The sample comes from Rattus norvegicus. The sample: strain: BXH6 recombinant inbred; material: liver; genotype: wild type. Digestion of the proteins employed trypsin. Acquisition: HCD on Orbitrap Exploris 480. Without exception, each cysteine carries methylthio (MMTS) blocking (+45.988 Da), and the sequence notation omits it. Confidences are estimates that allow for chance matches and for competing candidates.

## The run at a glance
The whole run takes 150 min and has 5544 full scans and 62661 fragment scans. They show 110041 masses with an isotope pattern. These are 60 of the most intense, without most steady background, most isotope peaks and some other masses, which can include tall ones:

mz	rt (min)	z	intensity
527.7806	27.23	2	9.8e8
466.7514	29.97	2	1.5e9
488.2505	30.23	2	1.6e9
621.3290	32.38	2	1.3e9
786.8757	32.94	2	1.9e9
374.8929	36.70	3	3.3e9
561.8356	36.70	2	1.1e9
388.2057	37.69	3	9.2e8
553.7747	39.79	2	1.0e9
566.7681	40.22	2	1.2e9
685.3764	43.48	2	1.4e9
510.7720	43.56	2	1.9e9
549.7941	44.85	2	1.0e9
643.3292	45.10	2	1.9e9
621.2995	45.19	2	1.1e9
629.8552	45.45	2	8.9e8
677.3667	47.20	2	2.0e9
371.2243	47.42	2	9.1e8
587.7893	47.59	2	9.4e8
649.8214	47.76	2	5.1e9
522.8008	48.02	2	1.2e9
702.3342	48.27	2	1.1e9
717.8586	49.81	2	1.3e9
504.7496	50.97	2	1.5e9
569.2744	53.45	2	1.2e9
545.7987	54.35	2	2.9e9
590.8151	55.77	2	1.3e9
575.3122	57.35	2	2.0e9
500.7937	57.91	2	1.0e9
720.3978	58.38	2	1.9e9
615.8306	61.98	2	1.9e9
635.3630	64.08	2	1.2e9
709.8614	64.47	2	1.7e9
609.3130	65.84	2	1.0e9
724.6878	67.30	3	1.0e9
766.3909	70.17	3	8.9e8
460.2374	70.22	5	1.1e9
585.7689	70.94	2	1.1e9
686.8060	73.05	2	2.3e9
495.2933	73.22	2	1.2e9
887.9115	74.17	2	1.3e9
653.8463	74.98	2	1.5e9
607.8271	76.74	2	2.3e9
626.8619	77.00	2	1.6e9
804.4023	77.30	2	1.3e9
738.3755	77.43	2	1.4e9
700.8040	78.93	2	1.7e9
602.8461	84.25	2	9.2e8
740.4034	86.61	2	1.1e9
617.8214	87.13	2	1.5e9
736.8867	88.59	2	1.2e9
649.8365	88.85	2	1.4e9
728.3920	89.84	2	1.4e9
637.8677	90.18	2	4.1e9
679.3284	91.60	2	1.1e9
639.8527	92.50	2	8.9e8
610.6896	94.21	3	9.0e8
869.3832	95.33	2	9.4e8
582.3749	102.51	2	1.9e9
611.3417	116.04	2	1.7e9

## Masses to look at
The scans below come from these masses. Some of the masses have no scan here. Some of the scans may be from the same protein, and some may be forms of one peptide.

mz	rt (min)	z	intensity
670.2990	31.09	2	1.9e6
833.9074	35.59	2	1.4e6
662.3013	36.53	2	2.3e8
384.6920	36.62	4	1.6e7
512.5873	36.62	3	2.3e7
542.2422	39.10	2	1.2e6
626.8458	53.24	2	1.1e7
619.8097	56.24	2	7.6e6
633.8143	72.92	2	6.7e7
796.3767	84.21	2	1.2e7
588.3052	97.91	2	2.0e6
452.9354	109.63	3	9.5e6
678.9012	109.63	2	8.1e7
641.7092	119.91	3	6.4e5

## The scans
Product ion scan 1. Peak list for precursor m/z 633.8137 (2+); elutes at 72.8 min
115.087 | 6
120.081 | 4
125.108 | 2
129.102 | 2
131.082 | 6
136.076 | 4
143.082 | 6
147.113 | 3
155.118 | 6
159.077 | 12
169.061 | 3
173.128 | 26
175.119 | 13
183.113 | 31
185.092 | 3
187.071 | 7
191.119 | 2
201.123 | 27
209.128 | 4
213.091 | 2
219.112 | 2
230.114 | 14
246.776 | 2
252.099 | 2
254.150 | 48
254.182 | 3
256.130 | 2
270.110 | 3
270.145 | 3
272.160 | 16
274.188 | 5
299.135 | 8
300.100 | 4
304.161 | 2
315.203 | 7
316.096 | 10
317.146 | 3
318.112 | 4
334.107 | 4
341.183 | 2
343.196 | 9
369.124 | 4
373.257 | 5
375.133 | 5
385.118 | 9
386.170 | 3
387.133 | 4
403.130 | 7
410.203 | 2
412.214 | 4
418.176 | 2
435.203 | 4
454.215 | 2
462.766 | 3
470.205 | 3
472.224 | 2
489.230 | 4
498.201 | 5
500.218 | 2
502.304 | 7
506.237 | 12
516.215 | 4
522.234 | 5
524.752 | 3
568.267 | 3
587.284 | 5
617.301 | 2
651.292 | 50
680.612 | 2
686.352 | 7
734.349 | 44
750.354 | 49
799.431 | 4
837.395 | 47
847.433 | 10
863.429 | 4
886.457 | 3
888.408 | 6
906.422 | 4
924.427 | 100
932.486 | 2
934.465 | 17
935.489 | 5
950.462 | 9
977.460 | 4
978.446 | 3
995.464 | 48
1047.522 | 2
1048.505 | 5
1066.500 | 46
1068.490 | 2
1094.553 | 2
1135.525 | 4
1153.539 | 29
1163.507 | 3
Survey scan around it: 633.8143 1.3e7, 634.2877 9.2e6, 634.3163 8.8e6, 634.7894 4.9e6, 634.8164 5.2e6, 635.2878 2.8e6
Peptide: LSAASSVCEVVR 0.99
Source protein: Glucokinase regulatory protein (Gckr, Q07071)
Assignments: internal AA-CO (115.087), internal SA-CO (131.082), internal AA (143.082), internal SA (159.077), a2+ (173.128), y1+ (175.119), b2-H2O+ (183.113), b2+ (201.123), internal SAA (230.114), b3-H2O+ (254.150), b3+ (272.160), y2+ (274.188), a4+ (315.203), internal SAAS (317.146), b4+ (343.196), y3+ (373.257), b5-H2O+ (412.214), y9-H2O++ (489.230), y10-H2O++ (524.752), y11-H2O++ (568.267), y5+ (651.292), y7+ (837.395), y8-H2O+ (906.422), y8+ (924.427), y9-H2O+ (977.460), y9-NH3+ (978.446), y9+ (995.464), y10+ (1066.500), y11-H2O+ (1135.525), y11+ (1153.539)

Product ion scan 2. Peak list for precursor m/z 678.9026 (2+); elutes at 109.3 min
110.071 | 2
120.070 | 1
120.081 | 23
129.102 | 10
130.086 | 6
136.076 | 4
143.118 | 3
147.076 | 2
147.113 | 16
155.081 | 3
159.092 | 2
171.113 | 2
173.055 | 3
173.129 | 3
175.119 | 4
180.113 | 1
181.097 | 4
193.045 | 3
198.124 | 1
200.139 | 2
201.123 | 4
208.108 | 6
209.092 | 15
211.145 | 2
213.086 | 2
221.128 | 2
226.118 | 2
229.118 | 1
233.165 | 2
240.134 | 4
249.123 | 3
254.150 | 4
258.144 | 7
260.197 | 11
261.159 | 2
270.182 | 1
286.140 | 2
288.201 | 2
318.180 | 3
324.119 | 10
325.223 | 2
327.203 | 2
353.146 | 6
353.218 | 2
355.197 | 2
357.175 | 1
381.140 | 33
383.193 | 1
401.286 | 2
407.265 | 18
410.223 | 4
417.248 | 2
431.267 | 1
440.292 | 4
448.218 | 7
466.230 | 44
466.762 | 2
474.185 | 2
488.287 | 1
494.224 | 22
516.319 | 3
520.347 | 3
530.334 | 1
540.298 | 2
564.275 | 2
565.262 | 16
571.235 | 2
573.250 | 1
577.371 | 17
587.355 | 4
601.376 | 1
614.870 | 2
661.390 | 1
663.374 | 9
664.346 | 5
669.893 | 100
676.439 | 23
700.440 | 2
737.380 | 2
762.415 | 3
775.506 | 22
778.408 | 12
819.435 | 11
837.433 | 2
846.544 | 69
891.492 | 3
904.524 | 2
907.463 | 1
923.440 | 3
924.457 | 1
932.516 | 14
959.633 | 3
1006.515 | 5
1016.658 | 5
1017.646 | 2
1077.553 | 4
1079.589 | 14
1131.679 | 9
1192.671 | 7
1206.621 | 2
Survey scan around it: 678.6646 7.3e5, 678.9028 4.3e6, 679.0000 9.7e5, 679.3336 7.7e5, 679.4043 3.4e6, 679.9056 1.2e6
Peptide: QPDGIAVVGIFLK 0.99
Source protein: Carbonic anhydrase 3 (Ca3, P14141)
Assignments: imm F (120.081), y1-H2O+ (129.102), y1-NH3+ (130.086), internal GI-CO (143.118), y1+ (147.113), internal GI (171.113), internal DG (173.055), a2+ (198.124), b2-H2O+ (208.108), b2-NH3+ (209.092), internal PD (213.086), b2+ (226.118), internal IF-CO (233.165), y2+ (260.197), internal IF (261.159), internal AVV (270.182), internal DGI (286.140), internal GIF (318.180), b3-NH3+ (324.119), internal AVVG (327.203), internal DGIA (357.175), b4-NH3+ (381.140), internal PDGI (383.193), y3+ (407.265), internal VGIF (417.248), internal GIFL (431.267), b5-NH3+ (494.224), y4+ (520.347), b6-H2O+ (564.275), b6-NH3+ (565.262), y5+ (577.371), y12++ (614.870), parent-H2O++ (669.893), y6+ (676.439), b8-H2O+ (762.415), y7+ (775.506), b9-H2O+ (819.435), y8+ (846.544), b10-H2O+ (932.516), y9+ (959.633), y10+ (1016.658), b11-H2O+ (1079.589), y11+ (1131.679), b12-H2O+ (1192.671)

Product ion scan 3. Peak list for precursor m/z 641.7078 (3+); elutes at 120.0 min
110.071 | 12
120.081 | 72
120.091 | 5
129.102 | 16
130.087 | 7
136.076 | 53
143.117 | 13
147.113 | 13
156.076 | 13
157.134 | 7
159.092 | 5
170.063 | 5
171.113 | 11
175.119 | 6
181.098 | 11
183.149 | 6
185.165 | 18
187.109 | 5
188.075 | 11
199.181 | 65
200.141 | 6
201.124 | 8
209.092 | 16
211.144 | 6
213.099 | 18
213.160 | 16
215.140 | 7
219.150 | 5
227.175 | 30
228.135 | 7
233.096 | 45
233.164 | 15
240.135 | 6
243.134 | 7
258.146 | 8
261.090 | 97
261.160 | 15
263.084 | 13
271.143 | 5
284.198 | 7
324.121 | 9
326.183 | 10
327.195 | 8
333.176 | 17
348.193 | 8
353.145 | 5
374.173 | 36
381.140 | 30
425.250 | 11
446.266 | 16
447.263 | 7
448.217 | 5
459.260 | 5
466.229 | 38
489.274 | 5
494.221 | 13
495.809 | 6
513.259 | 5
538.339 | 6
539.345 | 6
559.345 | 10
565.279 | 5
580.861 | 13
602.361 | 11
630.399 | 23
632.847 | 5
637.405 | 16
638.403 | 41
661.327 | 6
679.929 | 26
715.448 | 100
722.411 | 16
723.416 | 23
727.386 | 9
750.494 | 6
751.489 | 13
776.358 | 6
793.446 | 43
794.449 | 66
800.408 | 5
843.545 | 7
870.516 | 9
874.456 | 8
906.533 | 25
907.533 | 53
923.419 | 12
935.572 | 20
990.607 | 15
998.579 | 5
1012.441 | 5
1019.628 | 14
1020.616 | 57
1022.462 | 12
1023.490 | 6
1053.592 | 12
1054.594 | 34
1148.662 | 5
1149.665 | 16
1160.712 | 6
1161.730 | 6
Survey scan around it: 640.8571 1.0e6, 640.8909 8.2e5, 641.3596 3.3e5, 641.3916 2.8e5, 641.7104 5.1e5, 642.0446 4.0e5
Peptide: [Gln->pyro-Glu]-QPDGIAVVGIFLKIGREK 0.99
Source protein: Carbonic anhydrase 3 (Ca3, P14141)
Assignments: imm F (120.081), y1-H2O+ (129.102), y1-NH3+ (130.087), y1+ (147.113), a2+ (181.098), b2+ (209.092), y2-H2O+ (258.146), internal IAV (284.198), b3+ (324.121), a4+ (353.145), b4+ (381.140), a5+ (466.229), y4+ (489.274), b5+ (494.221), y8++ (495.809), y10++ (580.861), y5+ (602.361), y11++ (630.399), y12++ (679.929), y13++ (715.448), y7+ (843.545), y17++ (906.533), y8+ (990.607), y10+ (1160.712)
Probably mixed in: MELLAYLLGEK, charge 2, m/z 640.36; its peaks: b2+ (261.090), y3+ (333.176), b3+ (374.173), y5+ (559.345), y6+ (722.411), y7+ (793.446), y10+ (1148.662)

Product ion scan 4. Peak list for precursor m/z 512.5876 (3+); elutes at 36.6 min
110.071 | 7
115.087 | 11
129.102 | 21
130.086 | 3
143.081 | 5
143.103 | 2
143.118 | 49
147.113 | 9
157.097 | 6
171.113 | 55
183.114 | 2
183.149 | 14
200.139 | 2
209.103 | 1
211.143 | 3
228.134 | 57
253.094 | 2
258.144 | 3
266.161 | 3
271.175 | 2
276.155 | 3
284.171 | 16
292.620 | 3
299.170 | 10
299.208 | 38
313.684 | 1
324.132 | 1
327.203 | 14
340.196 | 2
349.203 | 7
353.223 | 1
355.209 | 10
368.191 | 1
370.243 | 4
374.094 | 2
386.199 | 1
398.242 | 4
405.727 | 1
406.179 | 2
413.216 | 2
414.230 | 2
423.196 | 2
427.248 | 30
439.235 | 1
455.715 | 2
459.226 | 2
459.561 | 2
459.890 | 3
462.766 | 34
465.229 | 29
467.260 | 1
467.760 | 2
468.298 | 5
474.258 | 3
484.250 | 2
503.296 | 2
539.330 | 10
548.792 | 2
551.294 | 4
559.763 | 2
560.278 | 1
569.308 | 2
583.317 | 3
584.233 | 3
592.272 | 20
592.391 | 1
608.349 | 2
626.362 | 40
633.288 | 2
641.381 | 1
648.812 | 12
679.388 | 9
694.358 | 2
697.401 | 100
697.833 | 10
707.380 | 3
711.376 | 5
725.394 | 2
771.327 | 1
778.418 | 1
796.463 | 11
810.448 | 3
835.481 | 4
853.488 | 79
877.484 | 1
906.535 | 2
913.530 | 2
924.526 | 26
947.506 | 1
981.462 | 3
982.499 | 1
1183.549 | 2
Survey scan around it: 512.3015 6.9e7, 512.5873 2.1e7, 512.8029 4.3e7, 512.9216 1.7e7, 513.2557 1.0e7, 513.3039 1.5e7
Peptide: AAPISCHVQVAHEK 0.90
Source protein: Glucokinase regulatory protein (Gckr, Q07071)
Assignments: imm H (110.071), a2+ (115.087), y1-H2O+ (129.102), y1-NH3+ (130.086), b2+ (143.081), y1+ (147.113), y2-H2O+ (258.144), y2+ (276.155), b4+ (353.223), y7++ (405.727), y3+ (413.216), y12+++ (465.229), y8++ (474.258), y4+ (484.250), y5+ (583.317), y10++ (592.272), y11++ (648.812), y6-NH3+ (694.358), y6+ (711.376), y7+ (810.448), y8+ (947.506), y10+ (1183.549)

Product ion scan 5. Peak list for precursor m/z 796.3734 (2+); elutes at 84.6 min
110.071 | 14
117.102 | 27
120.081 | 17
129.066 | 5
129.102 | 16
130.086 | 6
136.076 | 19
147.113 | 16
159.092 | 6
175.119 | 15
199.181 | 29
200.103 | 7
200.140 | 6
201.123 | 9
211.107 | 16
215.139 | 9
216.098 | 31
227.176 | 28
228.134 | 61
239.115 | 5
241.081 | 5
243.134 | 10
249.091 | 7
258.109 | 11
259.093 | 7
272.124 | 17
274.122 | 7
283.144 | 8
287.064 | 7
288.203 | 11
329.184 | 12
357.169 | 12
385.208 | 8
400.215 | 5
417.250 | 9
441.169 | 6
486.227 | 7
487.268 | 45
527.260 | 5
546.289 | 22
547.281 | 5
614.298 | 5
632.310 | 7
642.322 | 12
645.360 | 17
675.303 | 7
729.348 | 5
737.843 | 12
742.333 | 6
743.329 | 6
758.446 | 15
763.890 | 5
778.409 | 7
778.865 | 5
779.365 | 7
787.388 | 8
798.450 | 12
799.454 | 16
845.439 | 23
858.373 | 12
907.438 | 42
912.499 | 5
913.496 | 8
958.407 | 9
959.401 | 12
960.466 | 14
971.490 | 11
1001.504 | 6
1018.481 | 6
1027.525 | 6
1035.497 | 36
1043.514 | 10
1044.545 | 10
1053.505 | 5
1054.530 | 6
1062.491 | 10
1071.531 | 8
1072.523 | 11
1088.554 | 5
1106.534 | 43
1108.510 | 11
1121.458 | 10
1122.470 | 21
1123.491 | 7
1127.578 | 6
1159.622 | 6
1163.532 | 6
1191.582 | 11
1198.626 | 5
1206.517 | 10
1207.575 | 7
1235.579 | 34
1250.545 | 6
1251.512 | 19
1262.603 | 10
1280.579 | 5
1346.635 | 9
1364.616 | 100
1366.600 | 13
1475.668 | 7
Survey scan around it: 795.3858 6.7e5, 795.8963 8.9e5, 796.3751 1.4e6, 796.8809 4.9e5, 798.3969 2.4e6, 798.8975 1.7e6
Peptide: VQEEAQCLVEELR 0.99
Source protein: Cytochrome P450 2C7 (Cyp2c7, P05179)
Assignments: y1+ (175.119), a2+ (200.140), b2-NH3+ (211.107), b2+ (228.134), y2+ (288.203), a3+ (329.184), y3-NH3+ (400.215), y3+ (417.250), y4+ (546.289), y5+ (645.360), y12-H2O++ (737.843), y6+ (758.446), y7+ (907.438), y8+ (1035.497), y9+ (1106.534), y10+ (1235.579), y11+ (1364.616)

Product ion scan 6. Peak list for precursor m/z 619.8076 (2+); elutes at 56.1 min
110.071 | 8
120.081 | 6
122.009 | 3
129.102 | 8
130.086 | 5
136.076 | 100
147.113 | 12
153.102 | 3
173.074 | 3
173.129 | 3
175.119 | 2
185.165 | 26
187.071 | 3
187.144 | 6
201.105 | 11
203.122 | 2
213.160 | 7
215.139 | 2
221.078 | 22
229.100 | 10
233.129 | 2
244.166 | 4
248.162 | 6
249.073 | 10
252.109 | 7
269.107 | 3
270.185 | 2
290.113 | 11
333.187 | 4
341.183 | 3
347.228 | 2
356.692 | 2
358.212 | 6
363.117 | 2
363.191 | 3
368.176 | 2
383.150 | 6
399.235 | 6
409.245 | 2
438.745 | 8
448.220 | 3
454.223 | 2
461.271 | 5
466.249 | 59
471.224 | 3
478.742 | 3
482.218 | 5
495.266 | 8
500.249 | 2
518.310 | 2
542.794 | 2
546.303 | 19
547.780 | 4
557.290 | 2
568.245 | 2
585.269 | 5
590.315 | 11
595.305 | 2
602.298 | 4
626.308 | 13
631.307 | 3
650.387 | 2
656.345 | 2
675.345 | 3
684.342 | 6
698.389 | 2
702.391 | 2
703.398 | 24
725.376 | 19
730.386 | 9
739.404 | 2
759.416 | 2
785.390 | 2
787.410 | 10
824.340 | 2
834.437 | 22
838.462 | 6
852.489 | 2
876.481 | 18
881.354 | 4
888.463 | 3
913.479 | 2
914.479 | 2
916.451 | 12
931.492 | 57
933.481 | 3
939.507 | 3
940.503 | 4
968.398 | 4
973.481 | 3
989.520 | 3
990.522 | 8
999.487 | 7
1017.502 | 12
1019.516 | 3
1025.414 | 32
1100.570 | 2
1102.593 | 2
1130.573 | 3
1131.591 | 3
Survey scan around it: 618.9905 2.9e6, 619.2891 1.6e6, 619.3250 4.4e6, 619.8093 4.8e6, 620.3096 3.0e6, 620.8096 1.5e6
Peptide: GSYPMIENVTK 0.99
Source protein: a variant or close relative of Cytochrome P450 2C7 (Cyp2c7, P05179)
Assignments: y1-H2O+ (129.102), y1-NH3+ (130.086), imm Y (136.076), y1+ (147.113), internal PM-CO (201.105), internal PM (229.100), y2+ (248.162), b3-H2O+ (290.113), y3+ (347.228), y4+ (461.271), y8++ (466.249), internal PMIE (471.224), y9++ (547.780), internal PMIEN (585.269), y5+ (590.315), internal PMIENV (684.342), y6+ (703.398), y7+ (834.437), y8-H2O+ (913.479), y8-H2O+ isotope (914.479), y8+ (931.492)
Probably mixed in: VIGSGCNLDSAR, charge 2, m/z 619.29; its peaks: y1+ (175.119), b2+ (213.160), y3+ (333.187), y6+ (675.345), y7+ (824.340), y8+ (881.354), y9+ (968.398), y10+ (1025.414)

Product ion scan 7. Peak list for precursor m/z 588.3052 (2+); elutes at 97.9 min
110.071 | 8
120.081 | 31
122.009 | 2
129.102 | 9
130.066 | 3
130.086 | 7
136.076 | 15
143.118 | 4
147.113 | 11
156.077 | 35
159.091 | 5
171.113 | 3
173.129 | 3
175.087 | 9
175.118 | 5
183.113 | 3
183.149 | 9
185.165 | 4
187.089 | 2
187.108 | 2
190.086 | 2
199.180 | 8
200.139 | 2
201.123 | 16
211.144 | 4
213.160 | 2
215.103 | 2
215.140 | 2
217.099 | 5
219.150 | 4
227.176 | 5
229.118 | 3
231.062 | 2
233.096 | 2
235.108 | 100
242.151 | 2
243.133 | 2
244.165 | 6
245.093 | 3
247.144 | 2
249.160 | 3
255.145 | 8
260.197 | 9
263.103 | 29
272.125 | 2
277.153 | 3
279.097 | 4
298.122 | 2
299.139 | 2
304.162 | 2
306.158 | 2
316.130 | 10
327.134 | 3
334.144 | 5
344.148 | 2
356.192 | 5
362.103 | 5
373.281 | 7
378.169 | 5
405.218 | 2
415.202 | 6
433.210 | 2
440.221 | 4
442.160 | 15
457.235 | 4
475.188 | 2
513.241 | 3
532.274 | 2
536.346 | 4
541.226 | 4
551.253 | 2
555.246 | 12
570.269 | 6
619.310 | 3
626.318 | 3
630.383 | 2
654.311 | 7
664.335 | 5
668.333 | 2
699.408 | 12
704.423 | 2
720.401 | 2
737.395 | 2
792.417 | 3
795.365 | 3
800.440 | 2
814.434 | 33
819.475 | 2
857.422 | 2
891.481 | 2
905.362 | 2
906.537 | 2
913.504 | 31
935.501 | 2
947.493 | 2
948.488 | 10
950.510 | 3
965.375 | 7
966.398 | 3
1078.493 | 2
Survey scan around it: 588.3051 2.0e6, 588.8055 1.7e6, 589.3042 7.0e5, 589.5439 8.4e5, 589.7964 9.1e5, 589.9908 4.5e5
Peptide: DFVDYYLIK 0.99
Source protein: Cytochrome P450 2C7 (Cyp2c7, P05179)
Assignments: imm F (120.081), y1-H2O+ (129.102), y1-NH3+ (130.086), imm Y (136.076), y1+ (147.113), internal VD-CO (187.108), internal LI-CO (199.180), internal VD (215.103), internal FV-CO (219.150), internal LI (227.176), a2+ (235.108), b2-H2O+ (245.093), internal FV (247.144), internal YL-CO (249.160), y2+ (260.197), b2+ (263.103), internal YL (277.153), internal DY (279.097), internal YY-CO (299.139), internal YY (327.134), y3+ (373.281), internal VDY (378.169), internal YYL (440.221), internal DYY (442.160), y4+ (536.346), internal VDYY (541.226), internal DYYL (555.246), y5+ (699.408), y6+ (814.434), y7+ (913.504)

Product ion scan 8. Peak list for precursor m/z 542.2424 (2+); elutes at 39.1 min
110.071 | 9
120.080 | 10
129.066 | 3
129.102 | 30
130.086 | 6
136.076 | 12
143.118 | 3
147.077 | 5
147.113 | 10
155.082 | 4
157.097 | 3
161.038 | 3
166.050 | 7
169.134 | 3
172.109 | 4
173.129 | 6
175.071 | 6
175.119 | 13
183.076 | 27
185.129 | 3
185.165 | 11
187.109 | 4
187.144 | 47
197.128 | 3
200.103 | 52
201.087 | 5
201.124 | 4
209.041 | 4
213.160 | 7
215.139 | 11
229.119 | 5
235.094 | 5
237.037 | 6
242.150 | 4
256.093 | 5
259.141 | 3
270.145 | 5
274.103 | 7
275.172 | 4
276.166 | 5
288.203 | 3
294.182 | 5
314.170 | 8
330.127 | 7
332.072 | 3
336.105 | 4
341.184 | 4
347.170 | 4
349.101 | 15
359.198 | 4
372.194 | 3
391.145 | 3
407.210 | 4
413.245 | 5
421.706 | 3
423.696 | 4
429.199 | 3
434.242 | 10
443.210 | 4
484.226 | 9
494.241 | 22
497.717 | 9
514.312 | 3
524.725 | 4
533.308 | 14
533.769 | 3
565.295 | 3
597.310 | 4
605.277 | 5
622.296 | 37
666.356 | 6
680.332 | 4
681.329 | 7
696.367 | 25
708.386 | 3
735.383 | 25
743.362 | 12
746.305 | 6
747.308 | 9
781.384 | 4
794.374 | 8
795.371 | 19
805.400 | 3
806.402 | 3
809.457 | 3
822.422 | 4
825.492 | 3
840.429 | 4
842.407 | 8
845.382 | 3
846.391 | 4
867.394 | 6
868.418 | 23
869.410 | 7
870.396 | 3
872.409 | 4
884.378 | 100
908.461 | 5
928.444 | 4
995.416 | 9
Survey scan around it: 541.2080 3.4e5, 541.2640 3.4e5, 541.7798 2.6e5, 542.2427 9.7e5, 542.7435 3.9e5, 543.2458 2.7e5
Peptide: AQCIQSMTR 0.99
Source protein: Septin-4 (Septin4, A0A096MJN4)
Assignments: a2+ (172.109), y1+ (175.119), b2-NH3+ (183.076), b2+ (200.103), y2-NH3+ (259.141), y2+ (276.166), b3-NH3+ (332.072), b3+ (349.101), internal QCI (391.145), y3+ (407.210), y4+ (494.241), y8-H2O++ (497.717), y5-NH3+ (605.277), y5+ (622.296), y6+ (735.383), y7+ (884.378), y8-NH3+ (995.416)

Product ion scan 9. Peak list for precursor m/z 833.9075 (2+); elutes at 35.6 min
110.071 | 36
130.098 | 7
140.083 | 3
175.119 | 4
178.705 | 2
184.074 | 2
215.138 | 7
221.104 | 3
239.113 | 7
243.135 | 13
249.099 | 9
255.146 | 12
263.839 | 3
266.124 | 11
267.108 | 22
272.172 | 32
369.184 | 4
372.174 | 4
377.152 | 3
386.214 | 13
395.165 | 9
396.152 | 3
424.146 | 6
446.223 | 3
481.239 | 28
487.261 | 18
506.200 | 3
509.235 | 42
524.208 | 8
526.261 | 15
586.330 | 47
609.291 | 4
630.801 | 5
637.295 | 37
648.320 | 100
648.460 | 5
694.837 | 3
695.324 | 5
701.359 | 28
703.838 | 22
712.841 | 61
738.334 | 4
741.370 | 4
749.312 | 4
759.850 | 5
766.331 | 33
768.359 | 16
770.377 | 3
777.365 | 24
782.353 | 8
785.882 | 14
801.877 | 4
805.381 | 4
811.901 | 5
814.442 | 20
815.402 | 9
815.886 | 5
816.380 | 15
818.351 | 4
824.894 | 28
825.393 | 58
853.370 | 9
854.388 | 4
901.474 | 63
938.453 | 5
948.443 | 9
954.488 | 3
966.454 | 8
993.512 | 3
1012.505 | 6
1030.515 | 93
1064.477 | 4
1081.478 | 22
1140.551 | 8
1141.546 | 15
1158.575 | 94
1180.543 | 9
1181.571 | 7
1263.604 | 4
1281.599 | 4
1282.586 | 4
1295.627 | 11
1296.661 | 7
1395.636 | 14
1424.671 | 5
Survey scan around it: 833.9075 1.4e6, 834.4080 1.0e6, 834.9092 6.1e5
Peptide: IEEHQESLDVTNPR 0.99
Source protein: Cytochrome P450 2C7 (Cyp2c7, P05179)
Assignments: imm H (110.071), y1+ (175.119), a2+ (215.138), internal EH-CO (239.113), b2+ (243.135), internal EH-H2O (249.099), y2-NH3+ (255.146), internal HQ (266.124), internal EH (267.108), y2+ (272.172), y3-NH3+ (369.184), b3+ (372.174), y3+ (386.214), internal EHQ (395.165), internal EEH (396.152), a4+ (481.239), y4+ (487.261), b4+ (509.235), internal EEHQ (524.208), y5+ (586.330), b5+ (637.295), y11++ (648.320), y6+ (701.359), y12-H2O++ (703.838), y12++ (712.841), b13-NH3++ (738.334), b6-NH3+ (749.312), b6+ (766.331), y13-H2O++ (768.359), y13++ (777.365), y7+ (814.442), parent-H2O++ (824.894), parent-NH3++ (825.393), b7+ (853.370), y8+ (901.474), a8+ (938.453), b8-H2O+ (948.443), b8+ (966.454), y9-H2O+ (1012.505), y9+ (1030.515), b9+ (1081.478), y10-H2O+ (1140.551), y10-NH3+ (1141.546), y10+ (1158.575), b10+ (1180.543), b11+ (1281.599), y11+ (1295.627), b12+ (1395.636), y12+ (1424.671)

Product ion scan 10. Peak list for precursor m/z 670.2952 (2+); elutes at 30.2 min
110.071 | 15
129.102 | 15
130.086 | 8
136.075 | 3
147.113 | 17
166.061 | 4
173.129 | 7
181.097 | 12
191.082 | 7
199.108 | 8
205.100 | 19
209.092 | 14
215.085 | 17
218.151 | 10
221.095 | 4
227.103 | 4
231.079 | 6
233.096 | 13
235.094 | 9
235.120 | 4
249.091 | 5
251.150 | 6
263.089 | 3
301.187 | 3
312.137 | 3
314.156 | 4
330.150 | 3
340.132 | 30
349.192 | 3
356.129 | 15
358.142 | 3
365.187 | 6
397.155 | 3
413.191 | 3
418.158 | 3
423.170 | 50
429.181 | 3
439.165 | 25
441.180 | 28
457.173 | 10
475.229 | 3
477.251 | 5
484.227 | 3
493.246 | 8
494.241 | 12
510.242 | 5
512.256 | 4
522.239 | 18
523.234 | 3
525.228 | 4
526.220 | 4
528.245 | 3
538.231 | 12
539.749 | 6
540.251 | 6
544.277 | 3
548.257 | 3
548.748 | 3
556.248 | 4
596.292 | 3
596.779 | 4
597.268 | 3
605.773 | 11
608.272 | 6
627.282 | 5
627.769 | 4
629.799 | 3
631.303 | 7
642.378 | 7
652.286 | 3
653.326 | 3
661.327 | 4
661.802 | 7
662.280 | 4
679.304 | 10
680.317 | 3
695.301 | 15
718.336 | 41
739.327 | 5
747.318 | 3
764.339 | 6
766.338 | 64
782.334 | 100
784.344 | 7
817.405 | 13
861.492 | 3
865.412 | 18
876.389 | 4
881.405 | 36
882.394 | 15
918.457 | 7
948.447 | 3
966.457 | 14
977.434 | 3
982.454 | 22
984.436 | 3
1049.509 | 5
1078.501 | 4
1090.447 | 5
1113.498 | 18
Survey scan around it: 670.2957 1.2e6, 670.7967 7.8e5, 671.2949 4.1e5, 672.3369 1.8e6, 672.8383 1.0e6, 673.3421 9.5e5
Peptide: EPMTVSSDQM[Oxidation]AK 0.99
Source protein: Carbonic anhydrase 3 (Ca3, P14141)
Assignments: y1-H2O+ (129.102), y1-NH3+ (130.086), y1+ (147.113), a2+ (199.108), b2-H2O+ (209.092), y2+ (218.151), b2+ (227.103), y3-CH4SO+ (301.187), a3+ (330.150), b3-H2O+ (340.132), b3+ (358.142), y3+ (365.187), internal SSDQ (418.158), b4-H2O+ (441.180), y4+ (493.246), b5-H2O+ (540.251), y5-CH4SO+ (544.277), y11-H2O++ (596.779), y11-NH3++ (597.268), y11++ (605.773), y5+ (608.272), b6-H2O+ (627.282), y6-CH4SO+ (631.303), y6+ (695.301), y7-CH4SO+ (718.336), y7+ (782.334), y8-CH4SO+ (817.405), y8+ (881.405), y9-CH4SO+ (918.457), y9+ (982.454), y10+ (1113.498)

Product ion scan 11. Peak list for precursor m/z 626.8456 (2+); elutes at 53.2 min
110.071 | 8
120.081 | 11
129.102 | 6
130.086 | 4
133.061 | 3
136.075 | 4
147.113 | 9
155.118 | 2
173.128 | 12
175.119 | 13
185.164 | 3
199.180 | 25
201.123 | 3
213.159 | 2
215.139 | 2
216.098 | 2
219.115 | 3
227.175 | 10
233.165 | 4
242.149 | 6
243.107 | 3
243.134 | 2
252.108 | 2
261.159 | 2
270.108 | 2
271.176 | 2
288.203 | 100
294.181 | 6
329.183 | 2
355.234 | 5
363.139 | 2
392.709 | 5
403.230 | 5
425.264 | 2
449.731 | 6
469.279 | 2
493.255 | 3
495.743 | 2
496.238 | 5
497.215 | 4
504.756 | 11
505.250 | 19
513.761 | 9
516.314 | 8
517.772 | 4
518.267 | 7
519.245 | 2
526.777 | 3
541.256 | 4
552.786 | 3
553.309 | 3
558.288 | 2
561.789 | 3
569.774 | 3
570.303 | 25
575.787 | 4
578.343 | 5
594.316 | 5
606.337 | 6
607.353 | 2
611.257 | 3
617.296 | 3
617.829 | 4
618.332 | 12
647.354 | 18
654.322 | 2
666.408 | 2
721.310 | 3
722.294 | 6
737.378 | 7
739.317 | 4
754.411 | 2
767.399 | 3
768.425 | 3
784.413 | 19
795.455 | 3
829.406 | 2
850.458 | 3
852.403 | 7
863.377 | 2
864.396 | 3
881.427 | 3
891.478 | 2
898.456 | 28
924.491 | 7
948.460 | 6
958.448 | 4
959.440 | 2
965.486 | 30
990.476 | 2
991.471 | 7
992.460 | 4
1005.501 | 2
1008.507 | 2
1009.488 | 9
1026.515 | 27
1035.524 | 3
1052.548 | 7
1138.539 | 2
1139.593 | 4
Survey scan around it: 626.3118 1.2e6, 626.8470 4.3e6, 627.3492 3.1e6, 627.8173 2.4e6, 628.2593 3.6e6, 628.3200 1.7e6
Peptide: ILQNHMLDLR 0.99
Source protein: Glucokinase regulatory protein (Gckr, Q07071)
Assignments: imm H (110.071), y1+ (175.119), a2+ (199.180), b2+ (227.175), internal LQ (242.149), internal QN (243.107), internal NH (252.108), y2-NH3+ (271.176), y2+ (288.203), b3+ (355.234), y6++ (392.709), y3+ (403.230), y7++ (449.731), b4+ (469.279), internal LQNH (493.255), internal HMLD (497.215), y8-H2O++ (504.756), y8-NH3++ (505.250), y8++ (513.761), y4+ (516.314), y9-NH3++ (561.789), y9++ (570.303), a5+ (578.343), b5+ (606.337), parent-NH3++ (618.332), y5+ (647.354), b6+ (737.378), y6+ (784.413), b7+ (850.458), y7-NH3+ (881.427), y7+ (898.456), b8-NH3+ (948.460), b8+ (965.486), y8-H2O+ (1008.507), y8-NH3+ (1009.488), y8+ (1026.515), y9+ (1139.593)

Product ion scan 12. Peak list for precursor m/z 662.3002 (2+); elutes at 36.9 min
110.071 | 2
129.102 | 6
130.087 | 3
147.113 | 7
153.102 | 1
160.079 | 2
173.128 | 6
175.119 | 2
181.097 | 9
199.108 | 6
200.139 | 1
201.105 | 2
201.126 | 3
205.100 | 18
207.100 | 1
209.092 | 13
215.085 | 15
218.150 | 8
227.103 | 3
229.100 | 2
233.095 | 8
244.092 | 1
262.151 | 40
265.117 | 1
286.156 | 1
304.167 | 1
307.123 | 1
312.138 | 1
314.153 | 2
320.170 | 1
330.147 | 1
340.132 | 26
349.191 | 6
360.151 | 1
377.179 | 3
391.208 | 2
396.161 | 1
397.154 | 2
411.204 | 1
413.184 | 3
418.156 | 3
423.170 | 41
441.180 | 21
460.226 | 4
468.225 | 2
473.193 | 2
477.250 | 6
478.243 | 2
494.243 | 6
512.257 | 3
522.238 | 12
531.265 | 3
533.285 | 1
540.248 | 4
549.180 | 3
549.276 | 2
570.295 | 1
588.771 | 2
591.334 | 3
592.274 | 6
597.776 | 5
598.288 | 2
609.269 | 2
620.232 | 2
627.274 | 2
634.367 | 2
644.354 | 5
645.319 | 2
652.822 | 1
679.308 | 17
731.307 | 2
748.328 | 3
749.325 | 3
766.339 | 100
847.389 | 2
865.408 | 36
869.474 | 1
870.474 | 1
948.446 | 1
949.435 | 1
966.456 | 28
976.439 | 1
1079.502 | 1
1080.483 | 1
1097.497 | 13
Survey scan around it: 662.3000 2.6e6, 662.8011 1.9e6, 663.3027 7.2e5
Relative to scan 10, this peptide measures about 15.99 Da lighter. The peaks in common include scan 10's b2+, y1+ and y2+. Shifted by that mass: scan 10's y3+ to 349.191, y4+ to 477.250, y5+ to 592.274, y6+ to 679.308, y7+ to 766.339.
Peptide: EPMTVSSDQMAK 0.99
Source protein: Carbonic anhydrase 3 (Ca3, P14141)
Assignments: y1-H2O+ (129.102), y1-NH3+ (130.087), y1+ (147.113), a2+ (199.108), y2-H2O+ (200.139), internal PM-CO (201.105), y2-NH3+ (201.126), internal MT-CO (205.100), b2-H2O+ (209.092), internal MT-H2O (215.085), y2+ (218.150), b2+ (227.103), internal PM (229.100), internal MT (233.095), internal DQ (244.092), a3+ (330.147), b3-H2O+ (340.132), y3+ (349.191), internal SSDQ (418.156), b4-H2O+ (441.180), y4-NH3+ (460.226), y4+ (477.250), b5-H2O+ (540.248), y11-H2O++ (588.771), y5+ (592.274), y11++ (597.776), b6-H2O+ (627.274), y6+ (679.308), y7-H2O+ (748.328), y7+ (766.339), y8+ (865.408), y9-H2O+ (948.446), y9-NH3+ (949.435), y9+ (966.456), y10+ (1097.497)

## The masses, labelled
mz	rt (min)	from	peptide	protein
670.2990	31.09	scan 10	EPMTVSSDQM[Oxidation]AK	Ca3
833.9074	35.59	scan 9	IEEHQESLDVTNPR	Cyp2c7
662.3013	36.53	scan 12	EPMTVSSDQMAK	Ca3
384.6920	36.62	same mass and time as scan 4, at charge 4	AAPISCHVQVAHEK	Gckr
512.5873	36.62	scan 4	AAPISCHVQVAHEK	Gckr
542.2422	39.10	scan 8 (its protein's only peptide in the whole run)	AQCIQSMTR	Septin4 (rests on one peptide)
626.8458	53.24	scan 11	ILQNHMLDLR	Gckr
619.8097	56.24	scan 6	GSYPMIENVTK	a variant or close relative of Cyp2c7
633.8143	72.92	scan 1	LSAASSVCEVVR	Gckr
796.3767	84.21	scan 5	VQEEAQCLVEELR	Cyp2c7
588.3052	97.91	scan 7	DFVDYYLIK	Cyp2c7
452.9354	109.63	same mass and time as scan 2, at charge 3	QPDGIAVVGIFLK	Ca3
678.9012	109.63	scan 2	QPDGIAVVGIFLK	Ca3
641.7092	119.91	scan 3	[Gln->pyro-Glu]-QPDGIAVVGIFLKIGREK	Ca3

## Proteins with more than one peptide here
- Scans 1, 4 and 11: 3 peptides of Glucokinase regulatory protein (Gckr, Q07071). These scans cover residues 500-509, 554-567 and 591-602 of its 627 residues.
- Scans 2, 3, 10 and 12: 3 peptides of Carbonic anhydrase 3 (Ca3, P14141). These scans cover residues 136-153 and 213-224 of its 260 residues.
- Scans 5, 6, 7 and 9: 4 peptides of Cytochrome P450 2C7 (Cyp2c7, P05179) or of its close relatives.